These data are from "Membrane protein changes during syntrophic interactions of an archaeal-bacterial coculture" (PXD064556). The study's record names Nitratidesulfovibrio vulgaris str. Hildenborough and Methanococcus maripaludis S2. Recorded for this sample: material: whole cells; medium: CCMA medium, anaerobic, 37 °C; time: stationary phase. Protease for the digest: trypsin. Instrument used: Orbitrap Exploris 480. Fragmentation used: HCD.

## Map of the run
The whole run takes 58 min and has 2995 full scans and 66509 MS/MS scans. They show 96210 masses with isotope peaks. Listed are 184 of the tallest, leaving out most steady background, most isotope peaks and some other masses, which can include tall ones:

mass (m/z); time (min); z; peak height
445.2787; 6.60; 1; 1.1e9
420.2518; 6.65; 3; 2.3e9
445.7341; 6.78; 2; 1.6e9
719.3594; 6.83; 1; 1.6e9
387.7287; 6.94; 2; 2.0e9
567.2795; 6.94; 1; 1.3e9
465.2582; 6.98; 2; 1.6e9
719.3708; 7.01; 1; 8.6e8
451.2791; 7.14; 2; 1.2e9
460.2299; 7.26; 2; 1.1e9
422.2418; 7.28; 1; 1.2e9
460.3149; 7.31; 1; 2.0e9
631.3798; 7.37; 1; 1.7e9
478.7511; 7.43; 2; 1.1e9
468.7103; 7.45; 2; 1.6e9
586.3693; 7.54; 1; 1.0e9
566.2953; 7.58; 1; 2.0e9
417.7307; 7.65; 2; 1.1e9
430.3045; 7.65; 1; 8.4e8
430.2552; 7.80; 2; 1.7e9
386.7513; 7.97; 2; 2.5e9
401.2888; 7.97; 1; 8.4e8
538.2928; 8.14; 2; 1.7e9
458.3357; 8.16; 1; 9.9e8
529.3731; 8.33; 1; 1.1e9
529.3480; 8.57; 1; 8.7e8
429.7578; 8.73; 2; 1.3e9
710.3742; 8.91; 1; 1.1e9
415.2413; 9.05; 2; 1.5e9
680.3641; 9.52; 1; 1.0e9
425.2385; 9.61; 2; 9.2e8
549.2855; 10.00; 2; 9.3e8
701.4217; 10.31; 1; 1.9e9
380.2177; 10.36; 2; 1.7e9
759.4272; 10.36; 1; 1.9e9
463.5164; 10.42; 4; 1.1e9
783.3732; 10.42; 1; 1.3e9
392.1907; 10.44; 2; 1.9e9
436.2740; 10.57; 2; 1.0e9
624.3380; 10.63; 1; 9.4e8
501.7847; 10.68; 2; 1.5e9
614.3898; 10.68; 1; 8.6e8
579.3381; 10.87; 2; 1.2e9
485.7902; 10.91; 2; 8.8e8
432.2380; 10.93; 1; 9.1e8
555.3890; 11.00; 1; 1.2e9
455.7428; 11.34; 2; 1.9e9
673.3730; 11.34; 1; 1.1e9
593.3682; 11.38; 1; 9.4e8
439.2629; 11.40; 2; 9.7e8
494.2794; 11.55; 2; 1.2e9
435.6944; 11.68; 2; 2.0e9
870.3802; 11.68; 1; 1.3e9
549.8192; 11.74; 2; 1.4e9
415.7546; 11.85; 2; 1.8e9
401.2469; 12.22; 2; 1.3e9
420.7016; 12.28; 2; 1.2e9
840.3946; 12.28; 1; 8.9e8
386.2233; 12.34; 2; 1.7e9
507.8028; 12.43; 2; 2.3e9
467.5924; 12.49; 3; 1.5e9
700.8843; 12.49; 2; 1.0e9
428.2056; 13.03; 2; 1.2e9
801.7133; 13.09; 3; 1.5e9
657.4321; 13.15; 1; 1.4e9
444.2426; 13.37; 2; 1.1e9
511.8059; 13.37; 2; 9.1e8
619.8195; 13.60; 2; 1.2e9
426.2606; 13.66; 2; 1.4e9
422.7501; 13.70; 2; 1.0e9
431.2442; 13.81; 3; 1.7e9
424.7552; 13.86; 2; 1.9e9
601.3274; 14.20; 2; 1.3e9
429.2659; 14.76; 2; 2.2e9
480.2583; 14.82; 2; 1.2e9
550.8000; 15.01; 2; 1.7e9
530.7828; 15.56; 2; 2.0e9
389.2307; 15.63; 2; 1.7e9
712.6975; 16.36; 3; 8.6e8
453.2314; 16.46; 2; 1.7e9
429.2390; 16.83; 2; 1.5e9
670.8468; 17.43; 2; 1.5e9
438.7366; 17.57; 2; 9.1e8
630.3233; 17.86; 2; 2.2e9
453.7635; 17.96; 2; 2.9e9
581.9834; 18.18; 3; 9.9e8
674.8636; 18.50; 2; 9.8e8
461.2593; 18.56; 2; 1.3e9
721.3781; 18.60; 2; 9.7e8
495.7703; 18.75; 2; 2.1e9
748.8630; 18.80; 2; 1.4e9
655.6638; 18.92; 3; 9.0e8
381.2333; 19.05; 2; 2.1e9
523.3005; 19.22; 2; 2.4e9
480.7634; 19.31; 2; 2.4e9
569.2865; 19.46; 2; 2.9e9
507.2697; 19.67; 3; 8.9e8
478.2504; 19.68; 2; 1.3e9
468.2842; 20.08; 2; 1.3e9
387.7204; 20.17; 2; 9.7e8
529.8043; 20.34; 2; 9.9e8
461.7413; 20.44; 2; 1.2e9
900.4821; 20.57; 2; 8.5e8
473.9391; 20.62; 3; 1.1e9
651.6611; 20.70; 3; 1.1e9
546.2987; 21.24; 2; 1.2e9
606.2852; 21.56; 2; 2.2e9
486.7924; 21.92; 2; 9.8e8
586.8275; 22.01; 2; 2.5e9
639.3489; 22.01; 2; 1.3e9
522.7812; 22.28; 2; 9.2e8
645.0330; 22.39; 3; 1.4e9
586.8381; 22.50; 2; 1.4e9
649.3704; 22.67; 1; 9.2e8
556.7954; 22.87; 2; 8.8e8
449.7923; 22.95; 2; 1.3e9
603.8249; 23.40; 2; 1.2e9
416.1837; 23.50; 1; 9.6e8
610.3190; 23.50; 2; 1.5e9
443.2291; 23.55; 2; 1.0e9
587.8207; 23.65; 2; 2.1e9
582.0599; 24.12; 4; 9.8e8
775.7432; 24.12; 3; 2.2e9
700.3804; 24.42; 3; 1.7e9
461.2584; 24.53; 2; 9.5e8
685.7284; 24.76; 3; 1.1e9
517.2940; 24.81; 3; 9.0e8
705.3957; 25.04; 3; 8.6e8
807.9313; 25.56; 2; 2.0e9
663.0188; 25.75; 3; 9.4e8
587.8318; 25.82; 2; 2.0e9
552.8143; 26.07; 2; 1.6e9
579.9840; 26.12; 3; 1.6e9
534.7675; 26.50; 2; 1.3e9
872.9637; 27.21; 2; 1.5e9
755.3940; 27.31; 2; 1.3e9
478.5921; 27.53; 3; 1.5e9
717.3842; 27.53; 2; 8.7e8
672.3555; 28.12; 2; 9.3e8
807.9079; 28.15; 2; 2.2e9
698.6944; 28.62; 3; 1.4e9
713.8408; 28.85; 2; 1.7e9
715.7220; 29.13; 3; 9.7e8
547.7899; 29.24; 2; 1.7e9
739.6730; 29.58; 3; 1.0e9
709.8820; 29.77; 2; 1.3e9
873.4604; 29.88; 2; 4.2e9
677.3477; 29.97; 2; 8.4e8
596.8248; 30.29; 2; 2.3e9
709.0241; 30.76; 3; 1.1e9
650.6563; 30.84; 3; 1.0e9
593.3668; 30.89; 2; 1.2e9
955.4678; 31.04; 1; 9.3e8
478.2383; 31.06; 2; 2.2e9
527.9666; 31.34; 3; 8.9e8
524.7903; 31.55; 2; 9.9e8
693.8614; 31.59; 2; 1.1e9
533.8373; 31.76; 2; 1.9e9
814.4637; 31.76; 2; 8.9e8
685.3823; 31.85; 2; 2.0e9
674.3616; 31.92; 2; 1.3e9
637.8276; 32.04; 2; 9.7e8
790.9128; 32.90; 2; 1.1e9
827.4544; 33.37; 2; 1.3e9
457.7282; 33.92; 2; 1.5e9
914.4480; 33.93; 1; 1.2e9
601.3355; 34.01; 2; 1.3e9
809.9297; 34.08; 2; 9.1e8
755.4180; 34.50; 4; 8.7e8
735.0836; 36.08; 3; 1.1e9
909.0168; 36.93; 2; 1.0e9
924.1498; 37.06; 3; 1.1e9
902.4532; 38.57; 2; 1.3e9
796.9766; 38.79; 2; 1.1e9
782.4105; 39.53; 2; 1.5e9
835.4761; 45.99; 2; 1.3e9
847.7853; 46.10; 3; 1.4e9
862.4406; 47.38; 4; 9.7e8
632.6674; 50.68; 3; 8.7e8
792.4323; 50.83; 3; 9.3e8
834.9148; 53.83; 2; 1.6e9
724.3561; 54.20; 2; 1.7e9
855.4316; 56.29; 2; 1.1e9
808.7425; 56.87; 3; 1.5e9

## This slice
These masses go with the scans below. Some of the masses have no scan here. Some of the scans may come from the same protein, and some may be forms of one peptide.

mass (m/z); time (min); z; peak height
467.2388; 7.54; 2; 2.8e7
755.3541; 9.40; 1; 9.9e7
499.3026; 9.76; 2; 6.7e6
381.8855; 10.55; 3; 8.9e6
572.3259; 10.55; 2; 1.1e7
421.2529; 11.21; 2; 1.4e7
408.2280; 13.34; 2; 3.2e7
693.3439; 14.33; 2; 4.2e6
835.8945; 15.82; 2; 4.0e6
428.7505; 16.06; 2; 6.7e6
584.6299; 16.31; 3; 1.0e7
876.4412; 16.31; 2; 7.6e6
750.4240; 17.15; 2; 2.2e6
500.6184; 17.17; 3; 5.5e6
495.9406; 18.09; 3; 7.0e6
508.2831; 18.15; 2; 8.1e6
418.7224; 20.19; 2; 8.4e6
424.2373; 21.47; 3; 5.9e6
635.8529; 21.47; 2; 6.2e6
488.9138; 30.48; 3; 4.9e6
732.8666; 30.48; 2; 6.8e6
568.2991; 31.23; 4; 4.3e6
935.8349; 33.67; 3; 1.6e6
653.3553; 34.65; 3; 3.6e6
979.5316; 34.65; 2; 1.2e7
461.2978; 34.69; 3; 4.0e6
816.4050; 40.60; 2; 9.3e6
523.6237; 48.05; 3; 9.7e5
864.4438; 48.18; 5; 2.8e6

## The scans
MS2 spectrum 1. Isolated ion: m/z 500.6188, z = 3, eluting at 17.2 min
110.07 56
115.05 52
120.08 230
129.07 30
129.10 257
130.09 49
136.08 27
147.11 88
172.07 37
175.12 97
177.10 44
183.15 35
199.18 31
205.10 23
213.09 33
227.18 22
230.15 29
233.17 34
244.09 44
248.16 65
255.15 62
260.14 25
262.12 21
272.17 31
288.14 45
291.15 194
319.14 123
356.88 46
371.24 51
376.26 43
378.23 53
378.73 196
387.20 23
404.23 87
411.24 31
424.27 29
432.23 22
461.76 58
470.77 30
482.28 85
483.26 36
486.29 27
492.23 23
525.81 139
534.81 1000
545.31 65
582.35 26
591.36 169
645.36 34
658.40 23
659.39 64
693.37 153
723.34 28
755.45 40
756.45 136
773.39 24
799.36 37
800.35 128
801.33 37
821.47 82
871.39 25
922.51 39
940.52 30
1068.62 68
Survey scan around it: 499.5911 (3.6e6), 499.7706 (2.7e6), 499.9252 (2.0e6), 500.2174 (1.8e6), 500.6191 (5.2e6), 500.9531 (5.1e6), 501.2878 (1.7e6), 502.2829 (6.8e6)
Peak annotations: 147.11 = y_1 +K, 248.16 = y_2 +T, 376.26 = y_3 +K, 645.36 = y_6 +PGD, 486.29 = y_9^2+ +GIR, 1068.62 = y_10 +P, 534.81 = y_10^2+, 591.36 = y_11^2+ +I, 115.05 = b_2 +GG, 172.07 = b_3 +G, 319.14 = b_4 +F, 432.23 = b_5 +I, 129.10 = y_1-18, 130.09 = y_1-17, 230.15 = y_2-18, 525.81 = y_10-18^2+, 582.35 = y_11-18^2+, 291.15 = a_4, 404.23 = a_5, 177.10 = int(GF-28), 205.10 = int(GF), 262.12 = int(GGF), 424.27 = int(PGIR), 120.08 = imm. F
Candidate peptides:
1. GGGFIPGIRPGDKTK - 0.99

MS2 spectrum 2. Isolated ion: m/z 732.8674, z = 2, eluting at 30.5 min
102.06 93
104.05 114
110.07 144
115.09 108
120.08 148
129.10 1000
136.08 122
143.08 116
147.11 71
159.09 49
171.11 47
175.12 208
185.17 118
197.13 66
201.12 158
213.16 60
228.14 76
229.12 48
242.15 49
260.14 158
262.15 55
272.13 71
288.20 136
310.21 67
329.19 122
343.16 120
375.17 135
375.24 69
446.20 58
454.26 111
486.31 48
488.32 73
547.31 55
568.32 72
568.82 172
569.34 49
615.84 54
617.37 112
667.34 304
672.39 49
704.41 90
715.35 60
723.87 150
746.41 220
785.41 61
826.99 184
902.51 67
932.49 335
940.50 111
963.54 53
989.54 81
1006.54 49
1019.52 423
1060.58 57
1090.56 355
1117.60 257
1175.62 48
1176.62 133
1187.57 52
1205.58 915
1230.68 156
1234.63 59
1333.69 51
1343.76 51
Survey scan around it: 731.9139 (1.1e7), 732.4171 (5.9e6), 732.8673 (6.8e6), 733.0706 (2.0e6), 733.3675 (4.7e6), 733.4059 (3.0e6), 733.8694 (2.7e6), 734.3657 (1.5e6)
Peak annotations: 175.12 = y_1 +R, 262.15 = y_2 +S, 375.24 = y_3 +L, 488.32 = y_4 +I, 617.37 = y_5 +E, 746.41 = y_6 +E, 932.49 = y_7 +W, 1019.52 = y_8 +S, 1090.56 = y_9 +A, 1205.58 = y_10 +D, 1333.69 = y_11 +K, 667.34 = y_11^2+, 260.14 = b_2 +MK, 375.17 = b_3 +D, 1187.57 = y_10-18, 201.12 = int(LS), 102.06 = imm. E, 104.05 = imm. M, 159.09 = imm. W
Candidate peptides:
1. MKDASWEEILSR - 0.99

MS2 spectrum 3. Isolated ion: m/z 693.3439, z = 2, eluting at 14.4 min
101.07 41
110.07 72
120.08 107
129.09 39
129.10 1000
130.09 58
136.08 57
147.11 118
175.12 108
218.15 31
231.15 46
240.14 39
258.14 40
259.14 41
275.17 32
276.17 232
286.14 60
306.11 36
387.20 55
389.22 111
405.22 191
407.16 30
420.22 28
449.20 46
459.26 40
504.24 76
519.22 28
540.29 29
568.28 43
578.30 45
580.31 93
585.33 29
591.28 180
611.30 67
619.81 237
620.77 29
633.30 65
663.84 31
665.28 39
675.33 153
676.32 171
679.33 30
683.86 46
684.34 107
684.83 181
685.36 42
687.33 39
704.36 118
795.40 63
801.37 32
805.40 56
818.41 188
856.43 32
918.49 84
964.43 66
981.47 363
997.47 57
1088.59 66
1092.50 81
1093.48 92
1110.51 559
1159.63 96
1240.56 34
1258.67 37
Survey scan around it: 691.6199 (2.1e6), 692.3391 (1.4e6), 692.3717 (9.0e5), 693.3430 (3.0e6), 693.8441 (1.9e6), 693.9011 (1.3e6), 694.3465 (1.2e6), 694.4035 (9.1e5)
Peak annotations: 147.11 = y_1 +K, 275.17 = y_2 +Q, 389.22 = y_3 +N, 504.24 = y_4 +D, 591.28 = y_5 +S, 704.36 = y_6 +L, 818.41 = y_7 +N, 981.47 = y_8 +Y, 1110.51 = y_9 +E, 619.81 = y_10^2+ +K, 276.17 = b_2 +FK, 405.22 = b_3 +E, 568.28 = b_4 +Y, 795.40 = b_6 +NL, 997.47 = b_8 +SD, 129.10 = y_1-18, 130.09 = y_1-17, 258.14 = y_2-17, 687.33 = y_6-17, 801.37 = y_7-17, 964.43 = y_8-17, 1092.50 = y_9-18, 611.30 = y_10-17^2+, 259.14 = b_2-17, 387.20 = b_3-18, 1093.48 = b_9-18, 684.34 = parent-18^2+, 684.83 = parent-17^2+, 101.07 = imm. Q, 120.08 = imm. F, 136.08 = imm. Y
Candidate peptides:
1. FKEYNLSDNQK - 0.99

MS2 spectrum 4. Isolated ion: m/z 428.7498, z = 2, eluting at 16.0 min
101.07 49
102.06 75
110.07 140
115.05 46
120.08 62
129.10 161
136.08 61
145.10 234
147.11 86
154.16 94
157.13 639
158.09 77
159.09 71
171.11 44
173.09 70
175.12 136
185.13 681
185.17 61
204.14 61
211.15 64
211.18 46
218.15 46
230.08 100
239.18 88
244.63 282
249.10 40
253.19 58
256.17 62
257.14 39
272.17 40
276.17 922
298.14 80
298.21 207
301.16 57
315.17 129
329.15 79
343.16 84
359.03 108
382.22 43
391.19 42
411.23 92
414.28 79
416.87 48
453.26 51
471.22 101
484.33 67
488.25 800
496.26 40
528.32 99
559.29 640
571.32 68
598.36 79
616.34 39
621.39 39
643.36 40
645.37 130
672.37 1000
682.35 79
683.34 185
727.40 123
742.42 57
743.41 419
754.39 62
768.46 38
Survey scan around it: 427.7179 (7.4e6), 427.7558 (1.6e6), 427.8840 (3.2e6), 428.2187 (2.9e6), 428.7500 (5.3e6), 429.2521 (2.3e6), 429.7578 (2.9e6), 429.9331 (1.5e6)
Peak annotations: 175.12 = y_1 +R, 276.17 = y_2 +T, 391.19 = y_3 +D, 488.25 = y_4 +P, 244.63 = y_4^2+, 559.29 = y_5 +A, 672.37 = y_6 +L, 743.41 = y_7 +A, 185.13 = b_2 +LA, 298.21 = b_3 +L, 158.09 = y_1-17, 471.22 = y_4-17, 157.13 = a_2, 256.17 = int(ALA)
Candidate peptides:
1. LALAPDTR - 0.99

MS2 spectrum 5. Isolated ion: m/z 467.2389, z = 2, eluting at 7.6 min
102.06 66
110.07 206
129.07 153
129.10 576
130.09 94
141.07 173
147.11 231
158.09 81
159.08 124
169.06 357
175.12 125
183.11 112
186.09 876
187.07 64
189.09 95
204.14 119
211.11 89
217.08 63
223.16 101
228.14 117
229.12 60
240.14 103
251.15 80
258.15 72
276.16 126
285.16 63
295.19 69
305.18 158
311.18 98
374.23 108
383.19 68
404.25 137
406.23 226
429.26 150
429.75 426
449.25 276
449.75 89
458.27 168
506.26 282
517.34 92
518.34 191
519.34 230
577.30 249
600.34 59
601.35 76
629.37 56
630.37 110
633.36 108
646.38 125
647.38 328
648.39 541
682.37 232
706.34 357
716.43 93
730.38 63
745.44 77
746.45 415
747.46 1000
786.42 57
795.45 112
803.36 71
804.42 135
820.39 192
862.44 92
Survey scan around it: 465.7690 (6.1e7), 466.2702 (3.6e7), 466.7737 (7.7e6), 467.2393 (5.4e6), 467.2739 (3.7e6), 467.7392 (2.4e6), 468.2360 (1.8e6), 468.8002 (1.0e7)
Peak annotations: 175.12 = y_1 +R, 506.26 = y_4 +TET, 577.30 = y_5 +A, 706.34 = y_6 +E, 820.39 = y_7 +N, 228.14 = b_2 +LN, 158.09 = y_1-17, 803.36 = y_7-17, 211.11 = b_2-17, 102.06 = imm. E
Candidate peptides:
1. LNEATETR - 0.90

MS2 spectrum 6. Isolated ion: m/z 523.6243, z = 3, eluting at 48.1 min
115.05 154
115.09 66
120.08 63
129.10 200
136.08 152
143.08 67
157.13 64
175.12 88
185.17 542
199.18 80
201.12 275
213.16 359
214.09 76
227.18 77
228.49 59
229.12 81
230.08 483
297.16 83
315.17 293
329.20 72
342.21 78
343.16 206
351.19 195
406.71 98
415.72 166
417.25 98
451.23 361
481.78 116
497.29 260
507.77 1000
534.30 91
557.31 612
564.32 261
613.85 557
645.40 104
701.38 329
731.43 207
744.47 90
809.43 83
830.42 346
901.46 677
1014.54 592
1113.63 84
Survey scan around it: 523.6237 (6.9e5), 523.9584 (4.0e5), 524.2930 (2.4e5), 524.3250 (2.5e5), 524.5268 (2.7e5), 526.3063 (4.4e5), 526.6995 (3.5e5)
Peak annotations: 175.12 = y_1 +R, 417.25 = y_3 +LE, 564.32 = y_4 +F, 701.38 = y_5 +H, 351.19 = y_5^2+, 830.42 = y_6 +E, 415.72 = y_6^2+, 901.46 = y_7 +A, 451.23 = y_7^2+, 1014.54 = y_8 +L, 507.77 = y_8^2+, 557.31 = y_9^2+ +V, 613.85 = y_10^2+ +L, 115.05 = b_2 +GG, 230.08 = b_3 +D, 343.16 = b_4 +I, 406.71 = y_6-18^2+, 315.17 = a_4, 185.17 = int(LV-28), 199.18 = int(IL-28), 201.12 = int(DI-28), 213.16 = int(LV), 227.18 = int(IL), 229.12 = int(DI), 342.21 = int(DIL), 120.08 = imm. F
Candidate peptides:
1. GGDILVLAEHFLER - 0.99

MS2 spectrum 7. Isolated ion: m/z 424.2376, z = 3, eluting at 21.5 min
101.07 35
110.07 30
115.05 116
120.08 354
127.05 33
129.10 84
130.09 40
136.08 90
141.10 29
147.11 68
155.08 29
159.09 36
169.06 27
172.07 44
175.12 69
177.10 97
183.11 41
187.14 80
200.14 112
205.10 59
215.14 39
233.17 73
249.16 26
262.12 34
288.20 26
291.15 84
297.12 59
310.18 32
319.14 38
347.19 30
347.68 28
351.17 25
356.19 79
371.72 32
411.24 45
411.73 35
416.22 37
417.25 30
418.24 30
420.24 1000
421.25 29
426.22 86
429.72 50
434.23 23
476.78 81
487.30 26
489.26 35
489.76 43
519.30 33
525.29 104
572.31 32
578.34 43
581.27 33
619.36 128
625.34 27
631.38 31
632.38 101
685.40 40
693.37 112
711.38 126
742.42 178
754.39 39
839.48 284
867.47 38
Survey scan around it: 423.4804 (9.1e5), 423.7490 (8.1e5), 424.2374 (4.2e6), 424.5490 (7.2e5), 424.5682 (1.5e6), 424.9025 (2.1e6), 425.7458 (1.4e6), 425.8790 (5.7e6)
Against scan 1, this peptide measures about 229.14 Da lighter. The peaks in common include that scan's b_2, b_3, b_4 and y_1. Shifted by that mass, divided by the ion's charge: that scan's y_6 to 416.22 (y_4 here), y_9^2+ to 371.72 (y_7^2+ here), y_10 to 839.48 (y_8 here), y_10^2+ to 420.24 (y_8^2+ here), y_11^2+ to 476.78 (y_9^2+ here).
Peak annotations: 147.11 = y_1 +K, 416.22 = y_4 +PGD, 572.31 = y_5 +R, 685.40 = y_6 +I, 742.42 = y_7 +G, 371.72 = y_7^2+, 839.48 = y_8 +P, 420.24 = y_8^2+, 476.78 = y_9^2+ +I, 115.05 = b_2 +GG, 172.07 = b_3 +G, 319.14 = b_4 +F, 129.10 = y_1-18, 130.09 = y_1-17, 411.24 = y_8-18^2+, 411.73 = y_8-17^2+, 291.15 = a_4, 418.24 = parent-18^3+, 155.08 = int(PG), 177.10 = int(GF-28), 205.10 = int(GF), 262.12 = int(GGF), 120.08 = imm. F
Candidate peptides:
1. GGGFIPGIRPGDK - 0.99
Further peaks fit a co-eluting peptide: IYQLEAHLER, 3+, precursor 424.56. Ions: 175.12 = y_1, 417.25 = y_3, 625.34 = y_5, 754.39 = y_6, 867.47 = y_7

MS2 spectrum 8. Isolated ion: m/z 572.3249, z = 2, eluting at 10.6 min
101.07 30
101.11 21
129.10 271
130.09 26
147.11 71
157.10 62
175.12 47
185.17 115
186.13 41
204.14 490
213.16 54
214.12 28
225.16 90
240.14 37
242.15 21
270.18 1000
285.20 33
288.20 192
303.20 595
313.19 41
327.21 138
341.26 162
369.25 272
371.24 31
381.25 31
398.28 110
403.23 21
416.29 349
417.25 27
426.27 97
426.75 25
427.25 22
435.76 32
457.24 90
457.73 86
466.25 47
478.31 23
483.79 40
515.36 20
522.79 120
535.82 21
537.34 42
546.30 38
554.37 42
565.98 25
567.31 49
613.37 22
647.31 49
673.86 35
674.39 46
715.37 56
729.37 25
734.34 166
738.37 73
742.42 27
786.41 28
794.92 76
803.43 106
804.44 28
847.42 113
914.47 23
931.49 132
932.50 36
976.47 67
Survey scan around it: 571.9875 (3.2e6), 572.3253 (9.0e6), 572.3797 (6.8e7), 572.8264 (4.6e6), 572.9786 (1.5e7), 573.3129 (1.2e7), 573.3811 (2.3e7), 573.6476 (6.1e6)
Peak annotations: 175.12 = y_1 +R, 417.25 = y_3 +IE, 546.30 = y_4 +E, 674.39 = y_5 +K, 803.43 = y_6 +E, 931.49 = y_7 +Q, 466.25 = y_7^2+, 522.79 = y_8^2+ +L, 213.16 = b_2 +VL, 786.41 = y_6-17, 914.47 = y_7-17, 457.24 = y_7-18^2+, 457.73 = y_7-17^2+, 185.17 = a_2, 101.07 = imm. Q, 101.11 = imm. K
Candidate peptides:
1. VLQEKEIER - 0.99
Further peaks fit a co-eluting peptide: KLEKNKELSEDDLR, 3+, precursor 572.98. Ions: 288.20 = y_2, 403.23 = y_3, 613.37 = b_5, 647.31 = y_5, 734.34 = y_6, 847.42 = y_7, 976.47 = y_8

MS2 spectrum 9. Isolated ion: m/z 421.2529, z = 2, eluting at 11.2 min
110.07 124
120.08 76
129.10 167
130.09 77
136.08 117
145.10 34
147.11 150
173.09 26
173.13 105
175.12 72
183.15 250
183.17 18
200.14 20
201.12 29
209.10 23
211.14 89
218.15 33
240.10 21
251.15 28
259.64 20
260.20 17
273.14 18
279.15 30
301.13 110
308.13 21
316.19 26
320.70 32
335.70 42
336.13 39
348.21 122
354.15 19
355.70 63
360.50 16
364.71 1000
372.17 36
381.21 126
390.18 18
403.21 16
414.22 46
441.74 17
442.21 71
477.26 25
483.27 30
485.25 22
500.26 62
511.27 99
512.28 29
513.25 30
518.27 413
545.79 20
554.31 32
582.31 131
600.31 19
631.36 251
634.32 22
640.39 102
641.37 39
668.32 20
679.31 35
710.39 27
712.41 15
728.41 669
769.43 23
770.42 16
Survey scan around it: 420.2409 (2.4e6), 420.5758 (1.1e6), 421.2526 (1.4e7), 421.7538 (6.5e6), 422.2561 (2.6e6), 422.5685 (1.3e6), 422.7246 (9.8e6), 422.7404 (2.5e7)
Peak annotations: 147.11 = y_1 +K, 218.15 = y_2 +A, 381.21 = y_3 +Y, 518.27 = y_4 +H, 259.64 = y_4^2+, 631.36 = y_5 +I, 316.19 = y_5^2+, 728.41 = y_6 +P, 364.71 = y_6^2+, 211.14 = b_2 +IP, 129.10 = y_1-18, 130.09 = y_1-17, 200.14 = y_2-18, 201.12 = y_2-17, 183.15 = a_2, 251.15 = int(IH), 273.14 = int(HY-28), 301.13 = int(HY), 348.21 = int(PIH), 372.17 = int(HYA), 414.22 = int(IHY), 485.25 = int(IHYA), 511.27 = int(PIHY), 582.31 = int(PIHYA), 110.07 = imm. H, 136.08 = imm. Y
Candidate peptides:
1. IPIHYAK - 0.99

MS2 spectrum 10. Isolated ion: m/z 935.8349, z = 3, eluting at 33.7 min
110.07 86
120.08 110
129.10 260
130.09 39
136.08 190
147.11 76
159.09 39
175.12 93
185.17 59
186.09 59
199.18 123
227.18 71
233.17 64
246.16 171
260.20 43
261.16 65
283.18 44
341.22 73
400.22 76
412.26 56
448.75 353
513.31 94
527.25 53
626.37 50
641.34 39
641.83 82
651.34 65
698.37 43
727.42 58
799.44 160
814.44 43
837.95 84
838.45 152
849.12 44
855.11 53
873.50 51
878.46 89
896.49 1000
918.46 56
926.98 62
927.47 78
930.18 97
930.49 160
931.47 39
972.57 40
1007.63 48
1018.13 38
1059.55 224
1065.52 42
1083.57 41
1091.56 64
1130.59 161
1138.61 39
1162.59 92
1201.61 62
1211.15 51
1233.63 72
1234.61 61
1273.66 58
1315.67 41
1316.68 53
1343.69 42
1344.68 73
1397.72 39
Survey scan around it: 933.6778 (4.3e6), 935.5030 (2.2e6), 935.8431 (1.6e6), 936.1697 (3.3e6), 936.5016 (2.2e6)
Peak annotations: 175.12 = y_1 +R, 246.16 = y_2 +A, 799.44 = y_7, 400.22 = y_7^2+, 896.49 = y_8 +P, 448.75 = y_8^2+, 1059.55 = y_9 +Y, 1130.59 = y_10 +A, 1315.67 = y_12 +NA, 227.18 = b_2 +LI, 341.22 = b_3 +N, 412.26 = b_4 +A, 513.31 = b_5 +T, 1007.63 = b_10, 837.95 = b_16^2+, 199.18 = a_2, 186.09 = int(NA), 283.18 = int(PGK), 626.37 = int(PGKLVM), 651.34 = int(PPLEVD), 136.08 = imm. Y, 838.45 = b_16^2+ 13C, 1316.68 = y_12 13C
Candidate peptides:
1. LINATPGKLVMTSYNAAYPPLEVDAR isolated at M+1 - 0.99

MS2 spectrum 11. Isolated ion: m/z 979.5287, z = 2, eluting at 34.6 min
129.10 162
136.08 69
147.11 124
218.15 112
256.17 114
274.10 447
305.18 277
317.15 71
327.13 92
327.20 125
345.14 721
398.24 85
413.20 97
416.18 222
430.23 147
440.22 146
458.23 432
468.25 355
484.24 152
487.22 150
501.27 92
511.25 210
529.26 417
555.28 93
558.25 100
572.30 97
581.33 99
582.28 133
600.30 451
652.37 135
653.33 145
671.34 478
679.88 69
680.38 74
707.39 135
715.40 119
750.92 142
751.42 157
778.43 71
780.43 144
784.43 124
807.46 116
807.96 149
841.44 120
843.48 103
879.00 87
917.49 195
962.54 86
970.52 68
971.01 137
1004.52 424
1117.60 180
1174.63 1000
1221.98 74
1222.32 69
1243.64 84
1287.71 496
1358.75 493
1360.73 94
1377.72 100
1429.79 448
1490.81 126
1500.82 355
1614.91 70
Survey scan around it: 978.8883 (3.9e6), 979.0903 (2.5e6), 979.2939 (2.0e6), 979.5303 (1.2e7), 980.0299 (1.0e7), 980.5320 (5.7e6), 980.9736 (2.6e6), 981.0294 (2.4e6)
Peak annotations: 147.11 = y_1 +K, 218.15 = y_2 +A, 305.18 = y_3 +S, 468.25 = y_4 +Y, 581.33 = y_5 +I, 652.37 = y_6 +A, 780.43 = y_7 +Q, 917.49 = y_8 +H, 1004.52 = y_9 +S, 1117.60 = y_10 +L, 1174.63 = y_11 +G, 1287.71 = y_12 +L, 1358.75 = y_13 +A, 679.88 = y_13^2+, 1429.79 = y_14 +A, 715.40 = y_14^2+, 1500.82 = y_15 +A, 750.92 = y_15^2+, 807.46 = y_16^2+ +L, 274.10 = b_3 +SDA, 345.14 = b_4 +A, 458.23 = b_5 +L, 529.26 = b_6 +A, 600.30 = b_7 +A, 671.34 = b_8 +A, 784.43 = b_9 +L, 841.44 = b_10 +G, 1377.72 = b_15, 1490.81 = b_16 +I, 129.10 = y_1-18, 327.13 = b_4-18, 440.22 = b_5-18, 511.25 = b_6-18, 653.33 = b_8-18, 317.15 = a_4, 430.23 = a_5, 501.27 = a_6, 572.30 = a_7, 970.52 = parent-18^2+, 971.01 = parent-17^2+, 256.17 = int(AAL), 327.20 = int(AALA), 136.08 = imm. Y, 680.38 = y_13^2+ 13C, 751.42 = y_15^2+ 13C, 807.96 = y_16^2+ 13C
Candidate peptides:
1. SDAALAAALGLSHQAIYSAK - 0.99

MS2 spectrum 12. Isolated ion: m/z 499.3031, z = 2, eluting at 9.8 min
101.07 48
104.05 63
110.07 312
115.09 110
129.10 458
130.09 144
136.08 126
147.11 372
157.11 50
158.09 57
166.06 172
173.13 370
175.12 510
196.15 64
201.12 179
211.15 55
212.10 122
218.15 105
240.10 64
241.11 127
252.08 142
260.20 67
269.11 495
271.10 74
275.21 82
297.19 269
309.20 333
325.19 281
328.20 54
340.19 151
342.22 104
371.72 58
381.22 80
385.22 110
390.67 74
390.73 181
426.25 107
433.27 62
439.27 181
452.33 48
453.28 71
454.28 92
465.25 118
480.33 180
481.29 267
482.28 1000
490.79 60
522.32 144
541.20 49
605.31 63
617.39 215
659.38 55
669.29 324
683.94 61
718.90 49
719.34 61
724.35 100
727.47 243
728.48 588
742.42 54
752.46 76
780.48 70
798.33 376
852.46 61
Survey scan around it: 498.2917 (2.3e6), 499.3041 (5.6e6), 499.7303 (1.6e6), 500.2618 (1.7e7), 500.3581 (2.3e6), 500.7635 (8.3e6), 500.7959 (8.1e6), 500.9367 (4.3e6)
Against scan 9, this peptide measures about 156.10 Da heavier. Recurring here: that scan's y_1, y_2 and y_3.
Peak annotations: 147.11 = y_1 +K, 218.15 = y_2 +A, 381.22 = y_3 +Y, 480.33 = b_4, 617.39 = b_5 +H, 309.20 = b_5^2+, 390.73 = b_6^2+ +Y, 426.25 = b_7^2+ +A, 129.10 = y_1-18, 130.09 = y_1-17, 201.12 = y_2-17, 452.33 = a_4, 490.79 = parent-17^2+, 110.07 = imm. H, 136.08 = imm. Y
Candidate peptides:
1. RIPIHYAK - 0.95

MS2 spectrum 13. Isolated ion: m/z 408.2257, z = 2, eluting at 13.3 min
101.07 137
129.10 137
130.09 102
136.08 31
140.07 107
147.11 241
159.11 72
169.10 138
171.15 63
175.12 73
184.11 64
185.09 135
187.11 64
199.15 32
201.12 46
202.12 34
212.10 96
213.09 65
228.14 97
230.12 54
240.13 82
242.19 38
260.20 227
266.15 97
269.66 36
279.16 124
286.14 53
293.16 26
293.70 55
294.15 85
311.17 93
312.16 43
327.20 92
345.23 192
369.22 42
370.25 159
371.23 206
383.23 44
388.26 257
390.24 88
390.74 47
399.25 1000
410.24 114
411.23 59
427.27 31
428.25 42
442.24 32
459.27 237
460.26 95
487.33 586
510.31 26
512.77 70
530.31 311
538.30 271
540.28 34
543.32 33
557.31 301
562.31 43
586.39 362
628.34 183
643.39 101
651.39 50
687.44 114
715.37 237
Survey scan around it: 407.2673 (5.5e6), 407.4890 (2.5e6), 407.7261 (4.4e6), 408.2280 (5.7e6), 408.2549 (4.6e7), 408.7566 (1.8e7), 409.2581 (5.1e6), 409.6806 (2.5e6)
Peak annotations: 175.12 = y_1 +R, 345.23 = y_3 +GI, 459.27 = y_4 +N, 530.31 = y_5 +A, 643.39 = y_6 +L, 286.14 = b_3 +GDL, 442.24 = y_4-17
Candidate peptides:
1. GDLANGIR - 0.85
2. VSAPDGLR isolated at M+1 - 0.10
Further peaks fit a co-eluting peptide: QTVVQIK, 2+, precursor 408.26. Ions: 147.11 = y_1, 230.12 = b_2, 260.20 = y_2, 388.26 = y_3, 428.25 = b_4, 487.33 = y_4, 586.39 = y_5, 687.44 = y_6

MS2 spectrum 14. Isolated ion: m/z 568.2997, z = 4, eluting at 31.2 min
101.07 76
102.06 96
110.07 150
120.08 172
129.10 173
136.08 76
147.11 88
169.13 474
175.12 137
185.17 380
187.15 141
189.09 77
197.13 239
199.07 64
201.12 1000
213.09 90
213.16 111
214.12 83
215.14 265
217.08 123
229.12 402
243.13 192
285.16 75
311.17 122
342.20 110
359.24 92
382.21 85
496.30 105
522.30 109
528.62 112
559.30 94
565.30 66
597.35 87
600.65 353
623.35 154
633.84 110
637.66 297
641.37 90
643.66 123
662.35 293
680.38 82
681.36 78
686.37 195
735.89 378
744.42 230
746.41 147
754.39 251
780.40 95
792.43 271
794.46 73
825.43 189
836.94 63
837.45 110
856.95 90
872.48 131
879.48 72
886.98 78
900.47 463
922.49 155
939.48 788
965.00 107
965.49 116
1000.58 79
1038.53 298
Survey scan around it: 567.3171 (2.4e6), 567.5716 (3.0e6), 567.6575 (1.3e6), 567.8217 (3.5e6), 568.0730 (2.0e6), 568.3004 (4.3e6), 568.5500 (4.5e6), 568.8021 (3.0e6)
Peak annotations: 175.12 = y_1 +R, 359.24 = y_3 +AI, 496.30 = y_4 +H, 597.35 = y_5 +T, 744.42 = y_6 +F, 872.48 = y_8 +GA, 1000.58 = y_9 +K, 633.84 = y_11^2+ +HE, 662.35 = y_12^2+ +G, 735.89 = y_13^2+ +F, 792.43 = y_14^2+ +L, 528.62 = y_14^3+, 856.95 = y_15^2+ +E, 900.47 = y_16^2+ +S, 600.65 = y_16^3+, 965.00 = y_17^2+ +E, 643.66 = y_17^3+, 681.36 = y_18^3+ +L, 229.12 = b_2 +DL, 342.20 = b_3 +L, 201.12 = a_2, 189.09 = int(ES-28), 199.07 = int(ES-18), 215.14 = int(LE-28), 217.08 = int(ES), 243.13 = int(LE), 102.06 = imm. E, 110.07 = imm. H, 120.08 = imm. F
Candidate peptides:
1. DLLESELFGHEKGAFTHAIR - 0.99

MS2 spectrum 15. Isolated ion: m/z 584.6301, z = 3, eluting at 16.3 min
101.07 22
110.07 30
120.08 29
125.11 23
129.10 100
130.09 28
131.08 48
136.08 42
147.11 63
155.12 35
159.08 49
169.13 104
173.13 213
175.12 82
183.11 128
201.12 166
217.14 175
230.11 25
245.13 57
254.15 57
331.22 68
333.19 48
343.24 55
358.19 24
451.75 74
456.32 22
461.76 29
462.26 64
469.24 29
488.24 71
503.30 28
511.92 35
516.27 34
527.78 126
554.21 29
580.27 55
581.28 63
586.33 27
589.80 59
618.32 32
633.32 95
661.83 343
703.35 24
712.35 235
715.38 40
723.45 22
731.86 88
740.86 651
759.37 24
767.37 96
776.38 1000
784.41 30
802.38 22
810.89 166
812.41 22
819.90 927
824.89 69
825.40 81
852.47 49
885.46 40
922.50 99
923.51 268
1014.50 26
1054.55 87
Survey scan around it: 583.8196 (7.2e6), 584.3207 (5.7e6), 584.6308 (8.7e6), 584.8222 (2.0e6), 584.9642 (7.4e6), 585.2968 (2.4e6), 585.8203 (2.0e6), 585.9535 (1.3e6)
Peak annotations: 175.12 = y_1 +R, 331.22 = y_2 +R, 451.75 = y_8^2+, 516.27 = y_9^2+ +E, 589.80 = y_10^2+ +F, 633.32 = y_11^2+ +S, 661.83 = y_12^2+ +G, 712.35 = y_13^2+ +T, 740.86 = y_14^2+ +G, 776.38 = y_15^2+ +A, 819.90 = y_16^2+ +S, 201.12 = b_2 +LS, 784.41 = y_7-17, 885.46 = y_8-17, 1014.50 = y_9-17, 731.86 = y_14-18^2+, 767.37 = y_15-18^2+, 810.89 = y_16-18^2+, 183.11 = b_2-18, 254.15 = b_3-18, 469.24 = b_6-18, 703.35 = b_8-18, 173.13 = a_2, 131.08 = int(SA-28), 159.08 = int(SA), 230.11 = int(AGT), 120.08 = imm. F
Candidate peptides:
1. LSAGTGSFETGANVERR - 0.99

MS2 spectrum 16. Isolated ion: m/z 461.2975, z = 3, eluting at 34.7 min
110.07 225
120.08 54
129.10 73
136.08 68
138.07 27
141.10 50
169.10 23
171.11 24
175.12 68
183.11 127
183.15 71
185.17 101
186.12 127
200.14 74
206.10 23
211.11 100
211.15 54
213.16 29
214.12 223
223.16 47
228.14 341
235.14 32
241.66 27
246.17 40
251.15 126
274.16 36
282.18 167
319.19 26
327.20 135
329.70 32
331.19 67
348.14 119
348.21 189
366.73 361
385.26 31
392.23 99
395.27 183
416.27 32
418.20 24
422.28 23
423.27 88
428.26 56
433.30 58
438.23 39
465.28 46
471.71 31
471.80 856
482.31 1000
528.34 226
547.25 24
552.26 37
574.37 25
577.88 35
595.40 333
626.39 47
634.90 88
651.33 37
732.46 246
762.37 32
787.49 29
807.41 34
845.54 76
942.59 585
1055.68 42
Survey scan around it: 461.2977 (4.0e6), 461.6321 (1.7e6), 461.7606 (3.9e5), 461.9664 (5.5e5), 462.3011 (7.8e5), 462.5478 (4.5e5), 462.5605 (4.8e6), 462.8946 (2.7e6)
Peak annotations: 175.12 = y_1 +R, 385.26 = y_3 +PL, 482.31 = y_4 +P, 241.66 = y_4^2+, 595.40 = y_5 +L, 732.46 = y_6 +H, 366.73 = y_6^2+, 845.54 = y_7 +L, 423.27 = y_7^2+, 942.59 = y_8 +P, 471.80 = y_8^2+, 1055.68 = y_9 +I, 528.34 = y_9^2+, 577.88 = y_10^2+ +V, 634.90 = y_11^2+ +N, 228.14 = b_2 +LN, 327.20 = b_3 +V, 787.49 = b_7, 465.28 = y_4-17, 626.39 = y_11-17^2+, 211.11 = b_2-17, 422.28 = b_4-18, 200.14 = a_2, 183.15 = int(IP-28), 185.17 = int(VI-28), 186.12 = int(NV-28), 211.15 = int(IP), 213.16 = int(VI), 214.12 = int(NV), 223.16 = int(LH-28), 251.15 = int(LH), 348.21 = int(PLH), 110.07 = imm. H
Candidate peptides:
1. LNVIPLHLPPLR - 0.99

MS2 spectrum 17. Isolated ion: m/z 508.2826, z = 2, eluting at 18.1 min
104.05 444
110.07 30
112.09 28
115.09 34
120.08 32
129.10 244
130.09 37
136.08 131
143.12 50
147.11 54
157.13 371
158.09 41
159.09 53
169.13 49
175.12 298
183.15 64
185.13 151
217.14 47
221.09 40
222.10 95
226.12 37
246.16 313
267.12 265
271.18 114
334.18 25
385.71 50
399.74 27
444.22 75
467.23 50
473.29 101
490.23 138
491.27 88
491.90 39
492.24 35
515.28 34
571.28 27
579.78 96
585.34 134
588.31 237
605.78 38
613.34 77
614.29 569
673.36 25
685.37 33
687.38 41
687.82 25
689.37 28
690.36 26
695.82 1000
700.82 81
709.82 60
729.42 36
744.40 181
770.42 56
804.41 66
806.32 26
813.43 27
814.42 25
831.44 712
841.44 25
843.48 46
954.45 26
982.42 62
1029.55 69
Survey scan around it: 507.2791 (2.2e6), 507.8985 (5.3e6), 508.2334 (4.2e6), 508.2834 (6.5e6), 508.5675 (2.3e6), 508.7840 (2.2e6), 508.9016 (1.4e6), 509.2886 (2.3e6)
Peak annotations: 175.12 = y_1 +R, 246.16 = y_2 +A, 473.29 = y_4 +NL, 588.31 = y_5 +D, 687.38 = y_6 +V, 744.40 = y_7 +G, 831.44 = y_8 +S, 185.13 = b_2 +AL, 841.44 = b_9, 158.09 = y_1-17, 813.43 = y_8-18, 157.13 = a_2, 112.09 = imm. R-17
Candidate peptides:
1. ALSGVDNLAR - 0.99

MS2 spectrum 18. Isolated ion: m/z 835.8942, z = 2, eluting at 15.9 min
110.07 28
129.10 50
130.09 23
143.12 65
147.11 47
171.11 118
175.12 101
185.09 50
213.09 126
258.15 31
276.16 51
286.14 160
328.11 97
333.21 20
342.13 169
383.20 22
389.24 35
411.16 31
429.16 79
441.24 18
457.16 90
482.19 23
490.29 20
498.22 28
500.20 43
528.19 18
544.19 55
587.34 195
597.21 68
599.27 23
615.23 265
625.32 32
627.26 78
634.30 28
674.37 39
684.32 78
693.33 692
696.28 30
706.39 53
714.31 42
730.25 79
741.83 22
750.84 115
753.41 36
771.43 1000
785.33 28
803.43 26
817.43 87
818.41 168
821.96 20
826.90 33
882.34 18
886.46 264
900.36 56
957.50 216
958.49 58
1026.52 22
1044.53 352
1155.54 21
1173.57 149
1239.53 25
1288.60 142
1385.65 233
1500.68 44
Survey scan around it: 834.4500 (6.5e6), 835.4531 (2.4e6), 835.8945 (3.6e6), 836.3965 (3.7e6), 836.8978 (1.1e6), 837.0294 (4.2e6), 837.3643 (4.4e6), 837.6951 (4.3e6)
Peak annotations: 147.11 = y_1 +K, 276.16 = y_2 +E, 389.24 = y_3 +L, 490.29 = y_4 +T, 587.34 = y_5 +P, 674.37 = y_6 +S, 771.43 = y_7 +P, 886.46 = y_8 +D, 957.50 = y_9 +A, 1044.53 = y_10 +S, 1173.57 = y_11 +E, 1288.60 = y_12 +D, 1385.65 = y_13 +P, 693.33 = y_13^2+, 1500.68 = y_14 +D, 750.84 = y_14^2+, 171.11 = b_2 +VA, 286.14 = b_3 +D, 383.20 = b_4 +P, 498.22 = b_5 +D, 627.26 = b_6 +E, 785.33 = b_8 +SA, 900.36 = b_9 +D, 129.10 = y_1-18, 130.09 = y_1-17, 753.41 = y_7-18, 1026.52 = y_10-18, 684.32 = y_13-18^2+, 741.83 = y_14-18^2+, 696.28 = b_7-18, 143.12 = a_2, 258.15 = a_3, 599.27 = a_6, 185.09 = int(PS), 213.09 = int(DP), 328.11 = int(DPD), 342.13 = int(PDE), 429.16 = int(PDES), 441.24 = int(PTLE), 457.16 = int(DPDE), 500.20 = int(PDESA), 615.23 = int(PDESAD), 625.32 = int(PSPTLE)
Candidate peptides:
1. VADPDESADPSPTLEK - 0.99

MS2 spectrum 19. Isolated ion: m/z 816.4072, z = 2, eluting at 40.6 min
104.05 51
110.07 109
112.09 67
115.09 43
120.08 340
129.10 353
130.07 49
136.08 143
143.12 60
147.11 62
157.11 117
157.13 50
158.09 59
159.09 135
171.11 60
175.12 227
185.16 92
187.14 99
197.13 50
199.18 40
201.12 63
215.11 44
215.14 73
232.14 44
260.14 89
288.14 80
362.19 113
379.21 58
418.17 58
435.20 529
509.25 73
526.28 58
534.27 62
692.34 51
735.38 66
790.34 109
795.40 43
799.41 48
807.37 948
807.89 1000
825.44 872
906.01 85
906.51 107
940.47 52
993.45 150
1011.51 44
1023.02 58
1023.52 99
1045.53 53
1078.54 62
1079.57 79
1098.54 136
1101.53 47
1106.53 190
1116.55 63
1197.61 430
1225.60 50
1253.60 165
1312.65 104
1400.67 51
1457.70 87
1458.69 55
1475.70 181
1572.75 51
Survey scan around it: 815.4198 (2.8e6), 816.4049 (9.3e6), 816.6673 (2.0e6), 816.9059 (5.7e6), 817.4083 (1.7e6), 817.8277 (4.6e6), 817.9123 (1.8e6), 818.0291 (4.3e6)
Peak annotations: 175.12 = y_1 +R, 232.14 = y_2 +G, 379.21 = y_3 +F, 526.28 = y_4 +F, 825.44 = y_6 +WL, 940.47 = y_7 +D, 1011.51 = y_8 +A, 1098.54 = y_9 +S, 1197.61 = y_10 +V, 1312.65 = y_11 +D, 1475.70 = y_12 +Y, 435.20 = b_3 +RYD, 534.27 = b_4 +V, 692.34 = b_6 +SA, 807.37 = b_7 +D, 993.45 = b_8 +W, 1106.53 = b_9 +L, 1253.60 = b_10 +F, 1400.67 = b_11 +F, 1457.70 = b_12 +G, 157.11 = y_1-18, 158.09 = y_1-17, 215.11 = y_2-17, 362.19 = y_3-17, 509.25 = y_4-17, 1458.69 = y_12-17, 418.17 = b_3-17, 790.34 = b_7-17, 1078.54 = a_9, 1225.60 = a_10, 807.89 = parent-17^2+, 112.09 = imm. R-17, 120.08 = imm. F, 136.08 = imm. Y, 159.09 = imm. W
Candidate peptides:
1. RYDVSADWLFFGR - 0.99

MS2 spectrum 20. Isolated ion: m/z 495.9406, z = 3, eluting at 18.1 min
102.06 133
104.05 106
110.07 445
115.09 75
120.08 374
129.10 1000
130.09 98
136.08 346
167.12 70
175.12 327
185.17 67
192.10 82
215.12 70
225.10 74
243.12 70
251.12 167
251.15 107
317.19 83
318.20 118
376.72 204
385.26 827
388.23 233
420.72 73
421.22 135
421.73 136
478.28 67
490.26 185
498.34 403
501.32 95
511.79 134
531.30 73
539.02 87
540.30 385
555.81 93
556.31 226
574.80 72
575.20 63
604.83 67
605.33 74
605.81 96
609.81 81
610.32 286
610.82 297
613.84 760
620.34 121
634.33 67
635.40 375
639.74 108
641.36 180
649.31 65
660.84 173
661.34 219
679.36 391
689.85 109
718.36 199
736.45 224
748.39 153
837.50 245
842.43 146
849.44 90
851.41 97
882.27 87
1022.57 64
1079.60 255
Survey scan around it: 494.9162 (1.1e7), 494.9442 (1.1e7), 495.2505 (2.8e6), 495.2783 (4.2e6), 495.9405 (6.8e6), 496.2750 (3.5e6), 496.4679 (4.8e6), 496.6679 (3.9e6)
Peak annotations: 175.12 = y_1 +R, 385.26 = y_3 +PL, 498.34 = y_4 +L, 635.40 = y_5 +H, 318.20 = y_5^2+, 736.45 = y_6 +T, 837.50 = y_7 +T, 1022.57 = y_9 +GQ, 511.79 = y_9^2+, 1079.60 = y_10 +G, 540.30 = y_10^2+, 613.84 = y_11^2+ +F, 679.36 = y_12^2+ +M, 649.31 = b_6, 851.41 = b_8 +TT, 531.30 = y_10-18^2+, 604.83 = y_11-18^2+, 605.33 = y_11-17^2+, 243.12 = b_2-17, 490.26 = parent-17^3+, 251.15 = int(HL), 104.05 = imm. M, 110.07 = imm. H, 120.08 = imm. F
Candidate peptides:
1. KMFGGQTTHLPLR - 0.99

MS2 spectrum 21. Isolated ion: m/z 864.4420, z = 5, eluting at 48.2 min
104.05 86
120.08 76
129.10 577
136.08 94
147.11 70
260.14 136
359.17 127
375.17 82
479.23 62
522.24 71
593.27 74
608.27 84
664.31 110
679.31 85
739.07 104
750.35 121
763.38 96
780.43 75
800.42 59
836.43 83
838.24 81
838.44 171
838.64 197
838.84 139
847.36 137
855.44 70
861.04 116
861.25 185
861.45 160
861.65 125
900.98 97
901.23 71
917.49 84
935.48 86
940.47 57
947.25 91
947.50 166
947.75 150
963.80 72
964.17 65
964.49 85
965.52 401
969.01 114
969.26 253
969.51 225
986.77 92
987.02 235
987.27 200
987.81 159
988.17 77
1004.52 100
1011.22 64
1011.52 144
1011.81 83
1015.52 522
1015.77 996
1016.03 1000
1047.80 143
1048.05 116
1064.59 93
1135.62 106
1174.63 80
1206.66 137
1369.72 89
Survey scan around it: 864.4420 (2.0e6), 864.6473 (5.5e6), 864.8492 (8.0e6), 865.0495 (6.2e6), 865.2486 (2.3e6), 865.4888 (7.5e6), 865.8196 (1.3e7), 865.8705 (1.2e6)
Relative to scan 11, this peptide measures about 2360.13 Da heavier. Recurring here: that scan's y_1, y_7, y_8, y_9 and y_11.
Peak annotations: 147.11 = y_1 +K, 780.43 = y_7, 917.49 = y_8 +H, 1004.52 = y_9 +S, 1174.63 = y_11 +GL, 739.07 = y_22^3+, 838.24 = y_39^5+, 260.14 = b_2 +MK, 375.17 = b_3 +D, 963.80 = b_26^3+, 129.10 = y_1-18, 861.04 = parent-17^5+, 104.05 = imm. M, 136.08 = imm. Y, 838.44 = y_39^5+ 13C, 838.64 = y_39^5+ 13C2, 838.84 = y_39^5+ 13C3, 861.25 = parent-17^5+ 13C, 861.45 = parent-17^5+ 13C2, 861.65 = parent-17^5+ 13C3
Candidate peptides:
1. MKDASWEEILSRLNEATETRSDAALAAALGLSHQAIYSAK - 0.60

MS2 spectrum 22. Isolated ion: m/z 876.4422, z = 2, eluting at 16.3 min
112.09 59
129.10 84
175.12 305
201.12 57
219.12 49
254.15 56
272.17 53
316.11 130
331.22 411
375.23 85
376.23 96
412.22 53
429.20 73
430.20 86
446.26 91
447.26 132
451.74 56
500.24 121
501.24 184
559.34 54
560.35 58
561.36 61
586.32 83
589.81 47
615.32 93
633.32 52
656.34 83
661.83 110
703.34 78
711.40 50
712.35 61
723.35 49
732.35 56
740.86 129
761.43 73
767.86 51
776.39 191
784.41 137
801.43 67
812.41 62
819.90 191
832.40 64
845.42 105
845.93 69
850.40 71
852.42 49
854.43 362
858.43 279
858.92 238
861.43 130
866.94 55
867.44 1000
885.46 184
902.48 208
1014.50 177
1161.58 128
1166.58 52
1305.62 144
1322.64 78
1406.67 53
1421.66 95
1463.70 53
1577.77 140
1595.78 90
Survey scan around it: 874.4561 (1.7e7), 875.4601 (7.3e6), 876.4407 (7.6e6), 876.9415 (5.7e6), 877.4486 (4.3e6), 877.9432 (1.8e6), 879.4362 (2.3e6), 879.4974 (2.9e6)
The same neutral mass as scan 15, at another charge and at about the same time. The peaks in common include that scan's y_8^2+, y_10^2+, y_11^2+, y_12^2+, y_13^2+, y_14^2+, y_15^2+ and y_16^2+.
Peak annotations: 175.12 = y_1 +R, 331.22 = y_2 +R, 559.34 = y_4 +VE, 801.43 = y_7 +GAN, 902.48 = y_8 +T, 451.74 = y_8^2+, 589.81 = y_10^2+ +FE, 633.32 = y_11^2+ +S, 1322.64 = y_12 +G, 661.83 = y_12^2+, 712.35 = y_13^2+ +T, 740.86 = y_14^2+ +G, 776.39 = y_15^2+ +A, 819.90 = y_16^2+ +S, 201.12 = b_2 +LS, 850.40 = b_9, 1421.66 = b_15, 1577.77 = b_16 +R, 656.34 = y_5-17, 784.41 = y_7-17, 885.46 = y_8-17, 1014.50 = y_9-17, 1161.58 = y_10-17, 1305.62 = y_12-17, 1406.67 = y_13-17, 1463.70 = y_14-17, 732.35 = y_14-17^2+, 767.86 = y_15-17^2+, 254.15 = b_3-18, 412.22 = b_5-18, 703.34 = b_8-18, 832.40 = b_9-18, 867.44 = parent-18^2+, 112.09 = imm. R-17
Candidate peptides:
1. LSAGTGSFETGANVERR - 0.99

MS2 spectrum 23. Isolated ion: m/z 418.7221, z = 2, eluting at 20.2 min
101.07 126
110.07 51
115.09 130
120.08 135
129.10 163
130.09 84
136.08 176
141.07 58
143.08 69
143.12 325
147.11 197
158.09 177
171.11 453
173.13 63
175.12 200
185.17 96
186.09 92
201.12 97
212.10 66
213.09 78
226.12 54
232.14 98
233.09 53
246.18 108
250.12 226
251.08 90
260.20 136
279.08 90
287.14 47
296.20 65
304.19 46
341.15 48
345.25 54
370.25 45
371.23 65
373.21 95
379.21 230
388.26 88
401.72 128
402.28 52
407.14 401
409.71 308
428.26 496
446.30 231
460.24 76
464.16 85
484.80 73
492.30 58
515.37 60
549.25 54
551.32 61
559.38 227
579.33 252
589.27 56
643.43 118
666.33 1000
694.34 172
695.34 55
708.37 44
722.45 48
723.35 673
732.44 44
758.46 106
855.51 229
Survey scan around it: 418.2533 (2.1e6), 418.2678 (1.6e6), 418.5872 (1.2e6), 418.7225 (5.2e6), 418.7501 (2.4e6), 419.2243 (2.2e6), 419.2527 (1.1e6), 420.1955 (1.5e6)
Peak annotations: 175.12 = y_1 +R, 232.14 = y_2 +G, 379.21 = y_3 +F, 492.30 = y_4 +L, 579.33 = y_5 +S, 708.37 = y_6 +E, 158.09 = y_1-17, 101.07 = a_1, 409.71 = parent-18^2+, 120.08 = imm. F
Candidate peptides:
1. QESLFGR - 0.90

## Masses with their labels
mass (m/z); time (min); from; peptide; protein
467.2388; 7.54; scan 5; LNEATETR; Transcriptional regulator, Cro/CI family (Q72CY7)
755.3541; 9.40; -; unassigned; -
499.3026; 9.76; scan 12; RIPIHYAK; secY
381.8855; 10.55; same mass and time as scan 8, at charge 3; VLQEKEIER; Sigma-54 dependent transcriptional regulator (Q727G1)
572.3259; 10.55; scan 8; VLQEKEIER; Sigma-54 dependent transcriptional regulator (Q727G1)
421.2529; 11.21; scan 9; IPIHYAK; secY
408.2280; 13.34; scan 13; GDLANGIR; Transcriptional regulator, Cro/CI family (Q72CY7)
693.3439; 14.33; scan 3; FKEYNLSDNQK; Uncharacterized protein (Q6LYV4)
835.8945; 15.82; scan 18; VADPDESADPSPTLEK; Transcriptional regulator, Cro/CI family (Q72CY7)
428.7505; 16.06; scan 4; LALAPDTR; Sigma-54 dependent transcriptional regulator (Q727G1)
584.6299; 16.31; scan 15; LSAGTGSFETGANVERR; Transcriptional regulator, Cro/CI family (Q72CY7)
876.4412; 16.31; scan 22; LSAGTGSFETGANVERR; Transcriptional regulator, Cro/CI family (Q72CY7)
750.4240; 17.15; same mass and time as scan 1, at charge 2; GGGFIPGIRPGDKTK; secY
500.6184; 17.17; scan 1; GGGFIPGIRPGDKTK; secY
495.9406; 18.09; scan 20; KMFGGQTTHLPLR; secY
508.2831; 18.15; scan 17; ALSGVDNLAR; secY
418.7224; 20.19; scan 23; QESLFGR; Uncharacterized protein (Q6LYV4)
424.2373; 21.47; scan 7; GGGFIPGIRPGDK; secY
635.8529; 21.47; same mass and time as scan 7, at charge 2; GGGFIPGIRPGDK; secY
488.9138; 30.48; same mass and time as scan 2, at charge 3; MKDASWEEILSR; Transcriptional regulator, Cro/CI family (Q72CY7)
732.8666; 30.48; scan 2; MKDASWEEILSR; Transcriptional regulator, Cro/CI family (Q72CY7)
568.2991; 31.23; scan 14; DLLESELFGHEKGAFTHAIR; Sigma-54 dependent transcriptional regulator (Q727G1)
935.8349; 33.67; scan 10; LINATPGKLVMTSYNAAYPPLEVDAR isolated at M+1; Transcriptional regulator, Cro/CI family (Q72CY7)
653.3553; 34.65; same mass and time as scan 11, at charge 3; SDAALAAALGLSHQAIYSAK; Transcriptional regulator, Cro/CI family (Q72CY7)
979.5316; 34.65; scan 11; SDAALAAALGLSHQAIYSAK; Transcriptional regulator, Cro/CI family (Q72CY7)
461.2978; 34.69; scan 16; LNVIPLHLPPLR; Sigma-54 dependent transcriptional regulator (Q727G1)
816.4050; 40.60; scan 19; RYDVSADWLFFGR; Transcriptional regulator, Cro/CI family (Q72CY7)
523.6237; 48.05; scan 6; GGDILVLAEHFLER; Sigma-54 dependent transcriptional regulator (Q727G1)
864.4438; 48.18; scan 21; MKDASWEEILSRLNEATETRSDAALAAALGLSHQAIYSAK (uncertain); Transcriptional regulator, Cro/CI family (Q72CY7), if the peptide is right

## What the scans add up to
- Scans 1, 7, 9, 12, 17 and 20: 6 peptides of Protein translocase subunit SecY (secY, Q72CG0, Nitratidesulfovibrio vulgaris). These scans cover residues 2-11, 242-249, 255-267 and 344-358 of its 437 residues.
- Scans 2, 5, 10, 11, 13, 15, 18, 19 and 22: 8 peptides of Transcriptional regulator, Cro/CI family (DVU_1144, Q72CY7, Nitratidesulfovibrio vulgaris). These scans cover residues 1-40, 56-68, 73-88, 129-145 and 209-242 of its 255 residues. Scan 21 may belong here too.
- Scans 3 and 23: 2 peptides of Uncharacterized protein (MMP0883, Q6LYV4, Methanococcus maripaludis). These scans cover residues 139-149 and 164-170 of its 321 residues.
- Scans 4, 6, 8, 14 and 16: 5 peptides of Sigma-54 dependent transcriptional regulator (DVU_2894, Q727G1, Nitratidesulfovibrio vulgaris). These scans cover residues 71-90, 123-131, 169-180, 183-196 and 206-213 of its 349 residues.